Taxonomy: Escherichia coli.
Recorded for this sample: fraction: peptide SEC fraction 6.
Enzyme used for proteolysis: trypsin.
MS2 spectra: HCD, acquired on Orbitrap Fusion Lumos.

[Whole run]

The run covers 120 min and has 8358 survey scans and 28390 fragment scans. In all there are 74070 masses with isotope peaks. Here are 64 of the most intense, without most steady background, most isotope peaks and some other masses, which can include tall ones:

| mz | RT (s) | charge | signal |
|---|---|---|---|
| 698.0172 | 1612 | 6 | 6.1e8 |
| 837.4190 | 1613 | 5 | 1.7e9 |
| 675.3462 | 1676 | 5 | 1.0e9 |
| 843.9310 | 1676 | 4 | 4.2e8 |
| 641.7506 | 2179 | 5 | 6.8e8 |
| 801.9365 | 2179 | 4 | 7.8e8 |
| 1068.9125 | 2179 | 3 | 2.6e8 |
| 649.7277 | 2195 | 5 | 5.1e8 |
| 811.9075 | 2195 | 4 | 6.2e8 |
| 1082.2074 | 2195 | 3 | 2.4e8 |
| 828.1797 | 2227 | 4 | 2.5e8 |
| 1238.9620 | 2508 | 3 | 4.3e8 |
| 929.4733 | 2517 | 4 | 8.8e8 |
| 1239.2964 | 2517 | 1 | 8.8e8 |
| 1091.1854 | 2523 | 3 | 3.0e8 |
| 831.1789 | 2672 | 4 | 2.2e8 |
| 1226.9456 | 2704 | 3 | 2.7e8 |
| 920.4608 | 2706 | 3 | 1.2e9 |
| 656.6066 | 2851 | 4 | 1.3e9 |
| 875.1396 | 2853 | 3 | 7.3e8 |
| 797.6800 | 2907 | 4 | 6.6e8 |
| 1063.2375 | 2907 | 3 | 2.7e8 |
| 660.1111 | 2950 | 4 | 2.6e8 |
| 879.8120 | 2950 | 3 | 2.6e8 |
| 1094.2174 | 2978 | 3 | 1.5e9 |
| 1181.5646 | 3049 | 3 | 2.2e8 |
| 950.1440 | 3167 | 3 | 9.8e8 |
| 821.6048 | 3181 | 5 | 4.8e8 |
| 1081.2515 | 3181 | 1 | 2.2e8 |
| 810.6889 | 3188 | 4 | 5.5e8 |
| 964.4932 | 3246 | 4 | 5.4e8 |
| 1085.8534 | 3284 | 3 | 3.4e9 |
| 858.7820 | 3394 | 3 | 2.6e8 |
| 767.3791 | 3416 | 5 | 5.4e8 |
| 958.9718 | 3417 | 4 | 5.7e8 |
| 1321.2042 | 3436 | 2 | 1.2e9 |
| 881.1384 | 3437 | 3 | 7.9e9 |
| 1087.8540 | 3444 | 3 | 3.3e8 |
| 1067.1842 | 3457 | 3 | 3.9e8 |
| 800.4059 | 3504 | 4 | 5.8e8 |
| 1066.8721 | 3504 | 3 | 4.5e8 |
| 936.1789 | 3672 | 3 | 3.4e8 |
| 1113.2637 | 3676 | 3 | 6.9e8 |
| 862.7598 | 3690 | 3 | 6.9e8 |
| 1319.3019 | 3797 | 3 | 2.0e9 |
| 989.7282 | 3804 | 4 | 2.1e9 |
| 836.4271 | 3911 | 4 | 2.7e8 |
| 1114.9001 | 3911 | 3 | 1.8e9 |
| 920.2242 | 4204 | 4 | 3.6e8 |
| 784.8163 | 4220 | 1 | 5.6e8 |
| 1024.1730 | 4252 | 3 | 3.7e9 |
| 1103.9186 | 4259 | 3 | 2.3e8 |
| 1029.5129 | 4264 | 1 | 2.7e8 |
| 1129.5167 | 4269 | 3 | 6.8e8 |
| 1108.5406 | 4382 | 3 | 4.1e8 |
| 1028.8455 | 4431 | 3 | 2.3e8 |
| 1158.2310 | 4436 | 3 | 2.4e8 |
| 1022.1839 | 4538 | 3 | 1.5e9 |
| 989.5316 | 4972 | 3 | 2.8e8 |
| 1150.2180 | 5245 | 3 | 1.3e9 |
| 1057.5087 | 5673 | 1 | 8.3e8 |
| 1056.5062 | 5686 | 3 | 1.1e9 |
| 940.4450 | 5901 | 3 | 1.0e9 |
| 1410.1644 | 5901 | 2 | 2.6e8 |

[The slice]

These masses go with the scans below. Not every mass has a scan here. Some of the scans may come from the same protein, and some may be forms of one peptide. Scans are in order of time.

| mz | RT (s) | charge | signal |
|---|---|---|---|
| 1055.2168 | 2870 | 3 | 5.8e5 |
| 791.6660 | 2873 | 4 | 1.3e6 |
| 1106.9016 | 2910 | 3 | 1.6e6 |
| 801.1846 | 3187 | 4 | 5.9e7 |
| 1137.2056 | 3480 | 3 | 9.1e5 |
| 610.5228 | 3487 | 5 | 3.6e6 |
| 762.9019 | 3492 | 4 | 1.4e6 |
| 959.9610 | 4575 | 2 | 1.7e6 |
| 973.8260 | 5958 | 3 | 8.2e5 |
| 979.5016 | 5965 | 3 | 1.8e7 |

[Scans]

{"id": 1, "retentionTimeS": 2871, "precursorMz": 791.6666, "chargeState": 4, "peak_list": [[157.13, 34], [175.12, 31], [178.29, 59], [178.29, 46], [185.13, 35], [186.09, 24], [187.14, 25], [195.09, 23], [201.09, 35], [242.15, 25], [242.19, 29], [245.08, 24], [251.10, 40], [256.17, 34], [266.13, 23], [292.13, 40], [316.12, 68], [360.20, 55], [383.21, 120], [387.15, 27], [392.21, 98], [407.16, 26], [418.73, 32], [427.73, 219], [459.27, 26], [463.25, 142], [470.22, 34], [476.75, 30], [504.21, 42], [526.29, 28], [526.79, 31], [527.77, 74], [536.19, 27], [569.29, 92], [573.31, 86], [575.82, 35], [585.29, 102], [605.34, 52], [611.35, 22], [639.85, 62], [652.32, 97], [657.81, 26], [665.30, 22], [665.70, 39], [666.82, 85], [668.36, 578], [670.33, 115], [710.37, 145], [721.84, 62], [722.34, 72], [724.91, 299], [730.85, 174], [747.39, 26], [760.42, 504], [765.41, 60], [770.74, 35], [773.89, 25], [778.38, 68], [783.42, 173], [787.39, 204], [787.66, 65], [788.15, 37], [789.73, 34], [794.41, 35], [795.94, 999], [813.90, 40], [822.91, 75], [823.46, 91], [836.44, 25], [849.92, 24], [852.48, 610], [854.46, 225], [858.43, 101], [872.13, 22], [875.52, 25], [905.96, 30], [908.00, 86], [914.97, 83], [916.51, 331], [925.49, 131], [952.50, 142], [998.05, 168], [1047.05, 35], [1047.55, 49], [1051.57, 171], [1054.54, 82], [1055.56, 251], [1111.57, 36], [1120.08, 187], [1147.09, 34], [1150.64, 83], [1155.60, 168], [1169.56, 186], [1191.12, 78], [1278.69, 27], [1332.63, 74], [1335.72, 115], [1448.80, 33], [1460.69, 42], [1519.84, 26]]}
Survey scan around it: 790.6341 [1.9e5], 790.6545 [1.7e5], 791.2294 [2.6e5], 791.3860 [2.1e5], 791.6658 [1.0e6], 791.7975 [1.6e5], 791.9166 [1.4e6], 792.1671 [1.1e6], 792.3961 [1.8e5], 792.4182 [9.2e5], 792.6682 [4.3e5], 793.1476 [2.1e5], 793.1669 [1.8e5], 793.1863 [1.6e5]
Best candidate: GHAGFVTLAAEDYQLAALGQVVELHNVGQR
Reliability: very strong
Source protein: 2-octaprenyl-6-methoxyphenol hydroxylase (ubiH, P25534)
Fragment matches:
  795.94 y15^2+
  852.48 y16^2+
  668.36 y12^2+
  760.42 y14^2+
  916.51 y17^2+
  724.91 y13^2+
  1055.56 y19^2+
  854.46 b9
  427.73 b9^2+
  787.39 b15^2+
  1120.08 y20^2+
  1169.56 b12
  730.85 b14^2+
  783.42 b8
  1051.57 y9
  1155.60 y21^2+
  998.05 y18^2+
  710.37 y6
  952.50 y8
  463.25 b10^2+
  925.49 b10
  383.21 b8-H2O^2+
  670.33 b7
  1335.72 y12
  585.29 b12^2+
  858.43 b17^2+
  392.21 b8^2+
  652.32 b7-H2O
  569.29 b6
  823.46 y7
  573.31 y5
  908.00 y17-NH3^2+
  666.82 b13^2+
  914.97 b18^2+
  1150.64 y10
  1054.54 b11
  1191.12 y22^2+
  822.91 b16^2+
  527.77 b11^2+
  1332.63 b13
  722.34 b14-H2O^2+ 13C
  316.12 internal-AED
  778.38 b15-H2O^2+
  721.84 b14-H2O^2+
  639.85 y11^2+
  765.41 b8-H2O
  360.20 y3
  1047.55 y19-NH3^2+ 13C
  1460.69 b14
  292.13 internal-YQ
  813.90 b16-H2O^2+
  665.70 y18^3+
  1111.57 y20-NH3^2+
  201.09 internal-AE
  1047.05 y19-NH3^2+
  770.74 y21^3+
  575.82 y10^2+
  794.41 y22^3+
  185.13 internal-LA
  157.13 internal-LA-CO
  256.17 internal-LAA
  1147.09 y21-NH3^2+
  470.22 b5
  1448.80 y13
  418.73 b9-H2O^2+
  175.12 y1
  526.79 y9^2+ 13C
  905.96 b18-H2O^2+
  476.75 y8^2+
  526.29 y9^2+
  1278.69 y11
  387.15 internal-AAED
  459.27 y4
  657.81 b13-H2O^2+
  407.16 internal-DYQ
  1519.84 y14
  242.15 internal-QL
  836.44 b9-H2O
  186.09 internal-GQ
  245.08 internal-ED
  266.13 b3
  195.09 b2
  611.35 y17^3+

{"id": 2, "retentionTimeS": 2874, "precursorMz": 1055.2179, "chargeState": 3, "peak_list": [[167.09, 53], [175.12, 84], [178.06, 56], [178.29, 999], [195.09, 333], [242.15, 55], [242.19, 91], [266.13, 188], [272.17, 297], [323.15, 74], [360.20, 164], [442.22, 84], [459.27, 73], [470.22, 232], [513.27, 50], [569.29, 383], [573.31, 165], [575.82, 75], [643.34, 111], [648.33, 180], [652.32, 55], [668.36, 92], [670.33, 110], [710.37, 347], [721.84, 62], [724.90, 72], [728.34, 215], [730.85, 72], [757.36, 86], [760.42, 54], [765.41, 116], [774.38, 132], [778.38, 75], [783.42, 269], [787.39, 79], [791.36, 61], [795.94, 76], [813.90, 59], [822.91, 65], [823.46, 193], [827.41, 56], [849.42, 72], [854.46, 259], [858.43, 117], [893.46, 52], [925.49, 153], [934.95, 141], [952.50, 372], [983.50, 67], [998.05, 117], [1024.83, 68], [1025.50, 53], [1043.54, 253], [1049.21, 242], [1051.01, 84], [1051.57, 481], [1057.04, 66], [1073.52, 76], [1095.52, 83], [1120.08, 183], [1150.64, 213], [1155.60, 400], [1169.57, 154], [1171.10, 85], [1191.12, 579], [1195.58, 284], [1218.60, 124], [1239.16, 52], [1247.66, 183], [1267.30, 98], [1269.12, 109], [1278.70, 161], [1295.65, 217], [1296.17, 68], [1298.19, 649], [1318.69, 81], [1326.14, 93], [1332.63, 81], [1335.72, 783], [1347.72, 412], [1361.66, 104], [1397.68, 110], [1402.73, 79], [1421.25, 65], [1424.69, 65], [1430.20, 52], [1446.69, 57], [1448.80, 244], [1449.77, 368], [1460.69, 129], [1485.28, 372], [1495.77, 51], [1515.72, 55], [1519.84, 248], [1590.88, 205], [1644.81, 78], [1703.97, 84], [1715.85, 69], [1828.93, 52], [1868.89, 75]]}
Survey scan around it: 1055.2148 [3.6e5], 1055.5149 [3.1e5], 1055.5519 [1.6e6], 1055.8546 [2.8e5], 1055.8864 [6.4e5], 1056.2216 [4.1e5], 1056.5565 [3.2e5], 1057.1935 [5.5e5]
Same neutral mass as scan 1, in a different charge state and at about the same time. Recurring here: that scan's y13^2+, y14, y14^2+, y15^2+, y18^2+, y20^2+, y21^2+ and y22^2+.
Best candidate: GHAGFVTLAAEDYQLAALGQVVELHNVGQR
Reliability: very strong
Source protein: 2-octaprenyl-6-methoxyphenol hydroxylase (ubiH, P25534)
Fragment matches:
  1335.72 y12
  1298.19 y24^2+
  1191.12 y22^2+
  1051.57 y9
  1347.72 y25^2+
  1155.60 y21^2+
  569.29 b6
  1485.28 y28^2+
  952.50 y8
  1449.77 y27^2+
  710.37 y6
  195.09 b2
  783.42 b8
  854.46 b9
  1519.84 y14
  1448.80 y13
  1049.21 precursor-H2O^3+
  470.22 b5
  1150.64 y10
  1590.88 y15
  823.46 y7
  266.13 b3
  1247.66 y23^2+
  1120.08 y20^2+
  573.31 y5
  360.20 y3
  1278.70 y11
  1169.57 b12
  925.49 b10
  1460.69 b14
  998.05 y18^2+
  858.43 b17^2+
  765.41 b8-H2O
  670.33 b7
  668.36 y12^2+
  1171.10 b23^2+
  442.22 a5
  1703.97 y16
  175.12 y1
  1332.63 b13
  1318.69 y12-NH3
  787.39 b15^2+
  1402.73 b27^2+
  1644.81 b16
  795.94 y15^2+
  575.82 y10^2+
  778.38 b15-H2O^2+
  323.15 b4
  459.27 y4
  724.90 y13^2+
  849.42 b17-H2O^2+
  730.85 b14^2+
  1715.85 b17
  1296.17 b25^2+
  1057.04 b21^2+
  822.91 b16^2+
  1421.25 y26^2+
  721.84 b14-H2O^2+
  813.90 b16-H2O^2+
  652.32 b7-H2O
  242.15 internal-QL
  760.42 y14^2+
  167.09 a2
  1828.93 b18
  1239.16 y23-NH3^2+

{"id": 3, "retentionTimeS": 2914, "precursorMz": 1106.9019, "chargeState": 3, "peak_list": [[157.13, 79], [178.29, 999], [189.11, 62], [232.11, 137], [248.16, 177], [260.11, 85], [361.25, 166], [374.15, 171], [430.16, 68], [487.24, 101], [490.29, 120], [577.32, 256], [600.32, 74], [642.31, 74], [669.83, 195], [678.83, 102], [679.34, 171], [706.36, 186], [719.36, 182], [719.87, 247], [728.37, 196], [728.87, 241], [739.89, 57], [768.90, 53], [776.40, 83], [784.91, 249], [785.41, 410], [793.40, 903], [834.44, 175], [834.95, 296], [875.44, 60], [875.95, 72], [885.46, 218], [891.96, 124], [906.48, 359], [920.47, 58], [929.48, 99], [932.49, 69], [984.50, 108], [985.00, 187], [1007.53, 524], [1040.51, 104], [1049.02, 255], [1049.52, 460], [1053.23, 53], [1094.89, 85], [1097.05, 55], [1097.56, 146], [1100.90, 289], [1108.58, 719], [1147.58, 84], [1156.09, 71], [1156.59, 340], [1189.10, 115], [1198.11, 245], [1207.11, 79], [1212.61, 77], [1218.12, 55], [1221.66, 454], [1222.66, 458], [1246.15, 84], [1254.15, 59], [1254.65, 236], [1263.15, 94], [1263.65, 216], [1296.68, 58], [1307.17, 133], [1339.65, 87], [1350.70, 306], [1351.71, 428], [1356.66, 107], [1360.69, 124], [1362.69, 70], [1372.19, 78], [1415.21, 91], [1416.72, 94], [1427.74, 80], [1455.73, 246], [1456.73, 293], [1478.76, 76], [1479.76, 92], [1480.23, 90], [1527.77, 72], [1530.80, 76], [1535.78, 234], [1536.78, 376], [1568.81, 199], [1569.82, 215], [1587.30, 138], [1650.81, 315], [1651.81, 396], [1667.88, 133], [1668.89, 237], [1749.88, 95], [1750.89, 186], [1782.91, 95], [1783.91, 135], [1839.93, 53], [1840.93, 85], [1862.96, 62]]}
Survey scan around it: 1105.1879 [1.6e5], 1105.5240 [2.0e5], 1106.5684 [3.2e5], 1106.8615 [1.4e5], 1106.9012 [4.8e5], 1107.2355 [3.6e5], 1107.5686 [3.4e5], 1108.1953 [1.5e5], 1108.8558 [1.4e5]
Best candidate: C[Carbamidomethyl]VNLLERPTEGSVLVDGQELTTLSESELTK at M+1
Reliability: strong
Source protein: Methionine import ATP-binding protein MetN (metN, P63356)
Fragment matches:
  793.40 y7
  1108.58 y10
  1007.53 y9
  1049.52 b19^2+ 13C
  1222.66 y11 13C
  1221.66 y11
  1351.71 y12 13C
  785.41 b14^2+ 13C
  1651.81 y15 13C
  1536.78 y14 13C
  906.48 y8
  1156.59 b21^2+ 13C
  1650.81 y15
  1350.70 y12
  834.95 b15^2+ 13C
  1456.73 b13 13C
  1100.90 precursor-NH3^3+
  577.32 y5
  1049.02 b19^2+
  784.91 b14^2+
  719.87 b13-H2O^2+ 13C
  1455.73 b13
  1198.11 b22-NH3^2+
  728.87 b13^2+ 13C
  1668.89 b15 13C
  1254.65 b23-NH3^2+
  1535.78 y14
  885.46 b7
  1263.65 b23^2+ 13C
  1569.82 b14 13C
  1568.81 b14
  728.37 b13^2+
  669.83 b12-H2O^2+
  985.00 b18^2+ 13C
  1750.89 y16 13C
  706.36 y6
  719.36 b13-H2O^2+
  248.16 y2
  834.44 b15^2+
  374.15 b3
  679.34 b12^2+ 13C
  361.25 y3
  1097.56 b20-NH3^2+ 13C
  232.11 a2
  1783.91 b16 13C
  1667.88 b15
  891.96 b16^2+
  490.29 y4
  984.50 b18^2+
  1356.66 b12
  1040.51 b19-NH3^2+
  678.83 b12^2+
  487.24 b4
  1749.88 y16
  1782.91 b16
  1263.15 b23^2+
  1479.76 y13 13C
  260.11 b2
  1840.93 b17 13C
  1147.58 b21-NH3^2+
  776.40 b14-NH3^2+
  1427.74 a13
  1212.61 b10
  1478.76 y13
  600.32 b5
  875.95 y16^2+ 13C
  1156.09 b21^2+
  430.16 internal-DGQE
  1862.96 y17
  875.44 y16^2+
  1254.15 b23-H2O^2+
  920.47 b17^2+
  739.89 y13^2+
  1097.05 b20-NH3^2+
  1839.93 b17

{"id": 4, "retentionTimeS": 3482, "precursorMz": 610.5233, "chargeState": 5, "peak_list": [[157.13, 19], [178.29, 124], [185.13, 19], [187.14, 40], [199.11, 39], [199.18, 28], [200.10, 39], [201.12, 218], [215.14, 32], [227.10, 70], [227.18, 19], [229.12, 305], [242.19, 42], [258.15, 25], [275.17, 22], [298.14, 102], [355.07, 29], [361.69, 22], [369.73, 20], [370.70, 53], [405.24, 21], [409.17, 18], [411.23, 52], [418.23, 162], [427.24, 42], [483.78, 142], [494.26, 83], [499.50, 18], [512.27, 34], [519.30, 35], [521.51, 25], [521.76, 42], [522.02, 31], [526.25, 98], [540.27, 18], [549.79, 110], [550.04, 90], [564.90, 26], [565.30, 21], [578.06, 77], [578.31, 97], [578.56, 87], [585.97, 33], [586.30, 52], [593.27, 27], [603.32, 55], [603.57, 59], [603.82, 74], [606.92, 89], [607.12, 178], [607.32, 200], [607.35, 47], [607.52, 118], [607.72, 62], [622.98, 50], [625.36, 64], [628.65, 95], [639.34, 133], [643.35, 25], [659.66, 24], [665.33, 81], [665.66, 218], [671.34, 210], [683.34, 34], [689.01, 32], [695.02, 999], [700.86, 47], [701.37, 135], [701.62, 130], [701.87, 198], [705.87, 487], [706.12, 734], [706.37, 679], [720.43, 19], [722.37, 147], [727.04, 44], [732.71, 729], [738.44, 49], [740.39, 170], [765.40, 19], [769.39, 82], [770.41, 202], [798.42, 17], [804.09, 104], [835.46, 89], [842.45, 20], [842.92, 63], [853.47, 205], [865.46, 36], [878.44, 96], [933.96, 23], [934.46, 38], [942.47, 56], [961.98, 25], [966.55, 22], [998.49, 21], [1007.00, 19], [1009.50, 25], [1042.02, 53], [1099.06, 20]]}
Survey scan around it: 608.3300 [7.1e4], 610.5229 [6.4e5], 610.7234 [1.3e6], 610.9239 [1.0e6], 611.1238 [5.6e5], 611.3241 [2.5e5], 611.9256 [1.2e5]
Best candidate: VEPEALTLLAQQAFHDASFMLRPAHQK
Reliability: very strong
Source protein: Fumarate hydratase class I, anaerobic (fumB, P14407)
Fragment matches:
  695.02 y18^3+
  732.71 y19^3+
  229.12 b2
  201.12 a2
  671.34 y17^3+
  853.47 b8
  770.41 y20^3+
  607.32 precursor-NH3^5+ 13C
  607.12 precursor-NH3^5+
  740.39 b7
  722.37 b7-H2O
  639.34 b6
  607.52 precursor-NH3^5+ 13C2
  804.09 y21^3+
  298.14 internal-PEA
  526.25 b5
  878.44 y15^2+
  628.65 y16^3+
  606.92 precursor-H2O^5+
  835.46 b8-H2O
  769.39 y13^2+
  227.10 internal-EP
  625.36 internal-PEALTL
  842.92 y14^2+
  607.72 precursor-NH3^5+ 13C3
  942.47 y16^2+
  1042.02 y18^2+
  411.23 internal-PEAL
  586.30 y15^3+ 13C
  700.86 y12^2+
  187.14 internal-LT-CO
  200.10 internal-AQ
  199.11 internal-EP-CO
  934.46 y16-NH3^2+ 13C
  865.46 y23^3+
  512.27 internal-PEALT
  585.97 y15^3+
  215.14 internal-LT
  199.18 internal-LL-CO
  564.90 y25^5+
  258.15 y2-NH3
  643.35 y11^2+
  933.96 y16-NH3^2+
  275.17 y2
  966.55 b9
  185.13 internal-AL
  227.18 internal-LL
  157.13 internal-AL-CO

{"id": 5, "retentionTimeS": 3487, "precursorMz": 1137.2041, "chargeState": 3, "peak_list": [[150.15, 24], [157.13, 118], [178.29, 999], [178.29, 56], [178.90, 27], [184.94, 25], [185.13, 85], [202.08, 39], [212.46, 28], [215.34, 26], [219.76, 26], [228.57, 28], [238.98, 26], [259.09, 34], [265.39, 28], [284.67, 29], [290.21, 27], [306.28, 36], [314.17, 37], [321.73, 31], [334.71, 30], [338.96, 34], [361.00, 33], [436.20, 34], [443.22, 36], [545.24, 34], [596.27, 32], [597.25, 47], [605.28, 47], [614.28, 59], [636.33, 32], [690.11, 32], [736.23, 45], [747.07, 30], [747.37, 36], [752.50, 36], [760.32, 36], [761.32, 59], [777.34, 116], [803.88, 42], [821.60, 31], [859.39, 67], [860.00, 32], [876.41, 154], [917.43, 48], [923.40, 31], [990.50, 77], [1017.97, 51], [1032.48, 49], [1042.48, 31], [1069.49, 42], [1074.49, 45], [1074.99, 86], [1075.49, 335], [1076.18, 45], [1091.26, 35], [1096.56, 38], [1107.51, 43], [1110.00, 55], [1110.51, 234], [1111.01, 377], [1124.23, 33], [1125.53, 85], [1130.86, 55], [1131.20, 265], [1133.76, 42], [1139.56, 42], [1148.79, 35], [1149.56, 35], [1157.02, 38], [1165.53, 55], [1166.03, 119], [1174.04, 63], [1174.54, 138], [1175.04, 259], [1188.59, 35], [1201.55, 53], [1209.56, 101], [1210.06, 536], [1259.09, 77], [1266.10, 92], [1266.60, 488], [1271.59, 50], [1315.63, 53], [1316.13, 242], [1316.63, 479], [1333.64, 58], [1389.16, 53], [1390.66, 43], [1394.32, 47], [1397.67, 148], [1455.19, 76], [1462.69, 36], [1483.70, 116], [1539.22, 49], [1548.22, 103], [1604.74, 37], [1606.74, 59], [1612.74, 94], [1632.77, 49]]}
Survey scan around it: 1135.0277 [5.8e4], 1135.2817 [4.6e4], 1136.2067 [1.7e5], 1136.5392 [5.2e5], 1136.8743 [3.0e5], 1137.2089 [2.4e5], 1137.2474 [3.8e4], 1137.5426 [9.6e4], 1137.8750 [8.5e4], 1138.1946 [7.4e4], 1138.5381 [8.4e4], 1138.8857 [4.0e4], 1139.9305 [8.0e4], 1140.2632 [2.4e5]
Best candidate: no confident match

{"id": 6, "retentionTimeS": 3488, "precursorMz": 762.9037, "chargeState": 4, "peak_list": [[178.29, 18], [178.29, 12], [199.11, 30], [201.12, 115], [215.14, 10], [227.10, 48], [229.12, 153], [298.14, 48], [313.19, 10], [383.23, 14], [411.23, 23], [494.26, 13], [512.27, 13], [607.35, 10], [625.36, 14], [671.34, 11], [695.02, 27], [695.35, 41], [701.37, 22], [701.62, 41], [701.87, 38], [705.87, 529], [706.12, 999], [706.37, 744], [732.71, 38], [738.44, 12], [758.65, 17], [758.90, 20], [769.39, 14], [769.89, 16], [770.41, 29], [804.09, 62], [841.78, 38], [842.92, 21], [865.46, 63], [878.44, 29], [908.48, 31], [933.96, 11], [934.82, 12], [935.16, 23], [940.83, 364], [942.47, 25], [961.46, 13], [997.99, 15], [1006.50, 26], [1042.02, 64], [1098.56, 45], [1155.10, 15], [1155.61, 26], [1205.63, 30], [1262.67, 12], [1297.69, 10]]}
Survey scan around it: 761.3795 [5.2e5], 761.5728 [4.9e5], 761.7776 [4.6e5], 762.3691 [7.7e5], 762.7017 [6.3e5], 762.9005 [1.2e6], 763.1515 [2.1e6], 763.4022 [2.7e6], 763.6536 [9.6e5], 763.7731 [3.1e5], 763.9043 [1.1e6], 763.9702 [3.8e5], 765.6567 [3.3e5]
The same neutral mass as scan 4, at another charge and at about the same time. The peaks in common include that scan's y16^2+, y17^3+, y18^2+, y18^3+, y19^3+, y20^3+, y21^3+ and y23^3+.
Best candidate: VEPEALTLLAQQAFHDASFMLRPAHQK
Reliability: very strong
Source protein: Fumarate hydratase class I, anaerobic (fumB, P14407)
Fragment matches:
  706.12 y25^4+ 13C
  706.37 y25^4+ 13C2
  705.87 y25^4+
  940.83 y25^3+
  229.12 b2
  201.12 a2
  1042.02 y18^2+
  865.46 y23^3+
  804.09 y21^3+
  298.14 internal-PEA
  1098.56 y19^2+
  695.35 y18^3+ 13C
  841.78 y22^3+
  732.71 y19^3+
  908.48 y24^3+
  1205.63 y21^2+
  770.41 y20^3+
  878.44 y15^2+
  695.02 y18^3+
  1155.61 y20^2+ 13C
  1006.50 y17^2+
  942.47 y16^2+
  411.23 internal-PEAL
  842.92 y14^2+
  758.90 precursor-NH3^4+ 13C
  758.65 precursor-NH3^4+
  769.89 y13^2+ 13C
  1155.10 y20^2+
  997.99 y17-NH3^2+
  769.39 y13^2+
  625.36 internal-PEALTL
  512.27 internal-PEALT
  933.96 y16-NH3^2+
  671.34 y17^3+
  1297.69 y23^2+
  313.19 internal-LAQ

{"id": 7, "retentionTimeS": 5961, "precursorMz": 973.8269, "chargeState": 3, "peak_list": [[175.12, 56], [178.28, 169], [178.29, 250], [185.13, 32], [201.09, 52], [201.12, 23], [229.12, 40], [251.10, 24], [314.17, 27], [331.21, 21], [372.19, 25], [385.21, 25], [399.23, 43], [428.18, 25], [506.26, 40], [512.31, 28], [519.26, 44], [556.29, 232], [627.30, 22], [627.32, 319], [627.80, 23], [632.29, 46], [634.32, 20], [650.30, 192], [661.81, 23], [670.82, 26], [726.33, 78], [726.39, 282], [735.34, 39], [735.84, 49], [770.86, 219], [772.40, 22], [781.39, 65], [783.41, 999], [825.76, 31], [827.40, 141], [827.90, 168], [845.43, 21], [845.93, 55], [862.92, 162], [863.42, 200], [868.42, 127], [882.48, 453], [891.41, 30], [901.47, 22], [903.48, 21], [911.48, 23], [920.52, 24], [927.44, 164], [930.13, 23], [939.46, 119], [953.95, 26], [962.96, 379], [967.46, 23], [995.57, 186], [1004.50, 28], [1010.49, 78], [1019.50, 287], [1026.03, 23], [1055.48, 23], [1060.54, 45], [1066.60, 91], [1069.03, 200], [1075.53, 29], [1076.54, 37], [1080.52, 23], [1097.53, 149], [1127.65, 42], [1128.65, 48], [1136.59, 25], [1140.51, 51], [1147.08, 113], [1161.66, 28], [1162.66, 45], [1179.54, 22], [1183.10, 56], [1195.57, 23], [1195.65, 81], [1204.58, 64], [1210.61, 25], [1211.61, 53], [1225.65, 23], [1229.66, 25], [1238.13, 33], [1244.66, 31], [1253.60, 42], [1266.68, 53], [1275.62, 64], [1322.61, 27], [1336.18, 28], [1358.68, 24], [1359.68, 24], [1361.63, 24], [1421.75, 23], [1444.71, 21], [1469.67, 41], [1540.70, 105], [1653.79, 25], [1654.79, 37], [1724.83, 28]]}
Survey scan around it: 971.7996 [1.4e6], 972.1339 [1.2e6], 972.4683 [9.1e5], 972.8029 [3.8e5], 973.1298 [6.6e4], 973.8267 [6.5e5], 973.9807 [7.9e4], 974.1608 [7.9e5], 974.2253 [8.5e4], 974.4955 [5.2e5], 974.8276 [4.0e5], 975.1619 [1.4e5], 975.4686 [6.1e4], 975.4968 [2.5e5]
Best candidate: VGSGAFMPTYELSEALAEAIVGVAN[Ammonia-loss]GAGVR
Reliability: moderate
Source protein: Thymidine phosphorylase (deoA, Q8XB35), if the peptide is right
Fragment matches:
  783.41 y9
  882.48 y10
  627.32 y7
  726.39 y8
  556.29 y6
  650.30 b7
  995.57 y11
  1540.70 b15
  1066.60 y12
  1195.65 y13
  175.12 y1
  1266.68 y14
  201.09 internal-EA
  1140.51 b11
  632.29 b7-H2O
  519.26 b6
  1253.60 b12
  1469.67 b14
  1654.79 b16 13C
  185.13 internal-AL
  1724.83 b17
  314.17 internal-EAL
  1322.61 b13-H2O
  385.21 internal-EALA
  372.19 b5
  1653.79 b16
  201.12 internal-LS
  331.21 y3

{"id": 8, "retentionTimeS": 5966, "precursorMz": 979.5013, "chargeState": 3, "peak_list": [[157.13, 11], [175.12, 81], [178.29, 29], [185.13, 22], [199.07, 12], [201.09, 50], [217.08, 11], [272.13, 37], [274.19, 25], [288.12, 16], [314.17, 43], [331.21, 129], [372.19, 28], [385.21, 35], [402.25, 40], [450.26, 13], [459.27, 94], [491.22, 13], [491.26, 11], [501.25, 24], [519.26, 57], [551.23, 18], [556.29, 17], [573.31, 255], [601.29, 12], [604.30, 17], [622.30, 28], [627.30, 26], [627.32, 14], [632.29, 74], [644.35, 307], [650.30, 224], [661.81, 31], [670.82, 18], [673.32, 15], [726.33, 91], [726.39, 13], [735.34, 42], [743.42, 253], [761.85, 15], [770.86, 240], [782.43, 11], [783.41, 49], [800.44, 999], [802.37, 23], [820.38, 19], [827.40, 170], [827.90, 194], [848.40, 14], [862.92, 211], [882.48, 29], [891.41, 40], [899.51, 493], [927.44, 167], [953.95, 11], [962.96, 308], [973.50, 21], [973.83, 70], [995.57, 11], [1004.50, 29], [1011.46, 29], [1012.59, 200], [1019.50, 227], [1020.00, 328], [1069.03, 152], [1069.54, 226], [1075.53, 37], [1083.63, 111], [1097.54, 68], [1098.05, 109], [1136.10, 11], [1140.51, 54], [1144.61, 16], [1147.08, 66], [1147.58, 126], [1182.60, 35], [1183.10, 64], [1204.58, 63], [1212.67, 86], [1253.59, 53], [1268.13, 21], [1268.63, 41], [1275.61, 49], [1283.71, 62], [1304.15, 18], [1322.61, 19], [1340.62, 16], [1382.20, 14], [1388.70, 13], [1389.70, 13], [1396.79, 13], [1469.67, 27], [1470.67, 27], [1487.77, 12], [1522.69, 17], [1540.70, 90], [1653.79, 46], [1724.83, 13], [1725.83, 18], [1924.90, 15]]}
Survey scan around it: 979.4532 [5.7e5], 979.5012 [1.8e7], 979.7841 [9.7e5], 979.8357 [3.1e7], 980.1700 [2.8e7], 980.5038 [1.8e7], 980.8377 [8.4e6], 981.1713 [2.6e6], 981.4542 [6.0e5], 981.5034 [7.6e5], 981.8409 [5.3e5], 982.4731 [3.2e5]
Best candidate: VGSGAFMPTYELSEALAEAIVGVANGAGVR
Reliability: very strong
Source protein: Thymidine phosphorylase (deoA, Q8XB35)
Fragment matches:
  800.44 y9
  899.51 y10
  644.35 y7
  573.31 y6
  743.42 y8
  650.30 b7
  1012.59 y11
  331.21 y3
  1083.63 y12
  459.27 y5
  1540.70 b15
  1212.67 y13
  175.12 y1
  632.29 b7-H2O
  973.83 precursor-NH3^3+
  1283.71 y14
  519.26 b6
  1140.51 b11
  1253.59 b12
  201.09 internal-EA
  783.41 y9-NH3
  1653.79 b16
  314.17 internal-EAL
  402.25 y4
  272.13 internal-AEA
  385.21 internal-EALA
  1011.46 b10
  882.48 y10-NH3
  622.30 a7
  372.19 b5
  1470.67 b14 13C
  1469.67 b14
  274.19 y2
  501.25 b6-H2O
  185.13 internal-AL
  973.50 precursor-H2O^3+
  1322.61 b13-H2O
  1725.83 b17 13C
  604.30 internal-PTYEL
  1522.69 b15-H2O
  556.29 y6-NH3
  288.12 internal-SEA
  1340.62 b13
  1924.90 b19
  1382.20 y28-NH3^2+
  627.32 y7-NH3
  848.40 b9
  1724.83 b17
  491.22 internal-PTYE
  450.26 y10^2+
  726.39 y8-NH3
  1396.79 y15
  199.07 internal-SE-H2O
  995.57 y11-NH3
  217.08 internal-SE
  491.26 a6
  157.13 internal-AL-CO

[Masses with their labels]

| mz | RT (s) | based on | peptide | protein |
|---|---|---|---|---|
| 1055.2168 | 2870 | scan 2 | GHAGFVTLAAEDYQLAALGQVVELHNVGQR | ubiH |
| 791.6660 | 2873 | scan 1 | GHAGFVTLAAEDYQLAALGQVVELHNVGQR | ubiH |
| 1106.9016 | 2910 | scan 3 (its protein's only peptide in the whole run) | C[Carbamidomethyl]VNLLERPTEGSVLVDGQELTTLSESELTK at M+1 | metN (rests on one peptide) |
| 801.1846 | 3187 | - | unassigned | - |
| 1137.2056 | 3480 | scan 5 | unassigned | - |
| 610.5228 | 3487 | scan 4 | VEPEALTLLAQQAFHDASFMLRPAHQK | fumB |
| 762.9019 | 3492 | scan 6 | VEPEALTLLAQQAFHDASFMLRPAHQK | fumB |
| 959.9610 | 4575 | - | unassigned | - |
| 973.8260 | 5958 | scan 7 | VGSGAFMPTYELSEALAEAIVGVAN[Ammonia-loss]GAGVR (uncertain) | deoA, if the peptide is right |
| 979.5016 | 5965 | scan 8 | VGSGAFMPTYELSEALAEAIVGVANGAGVR | deoA |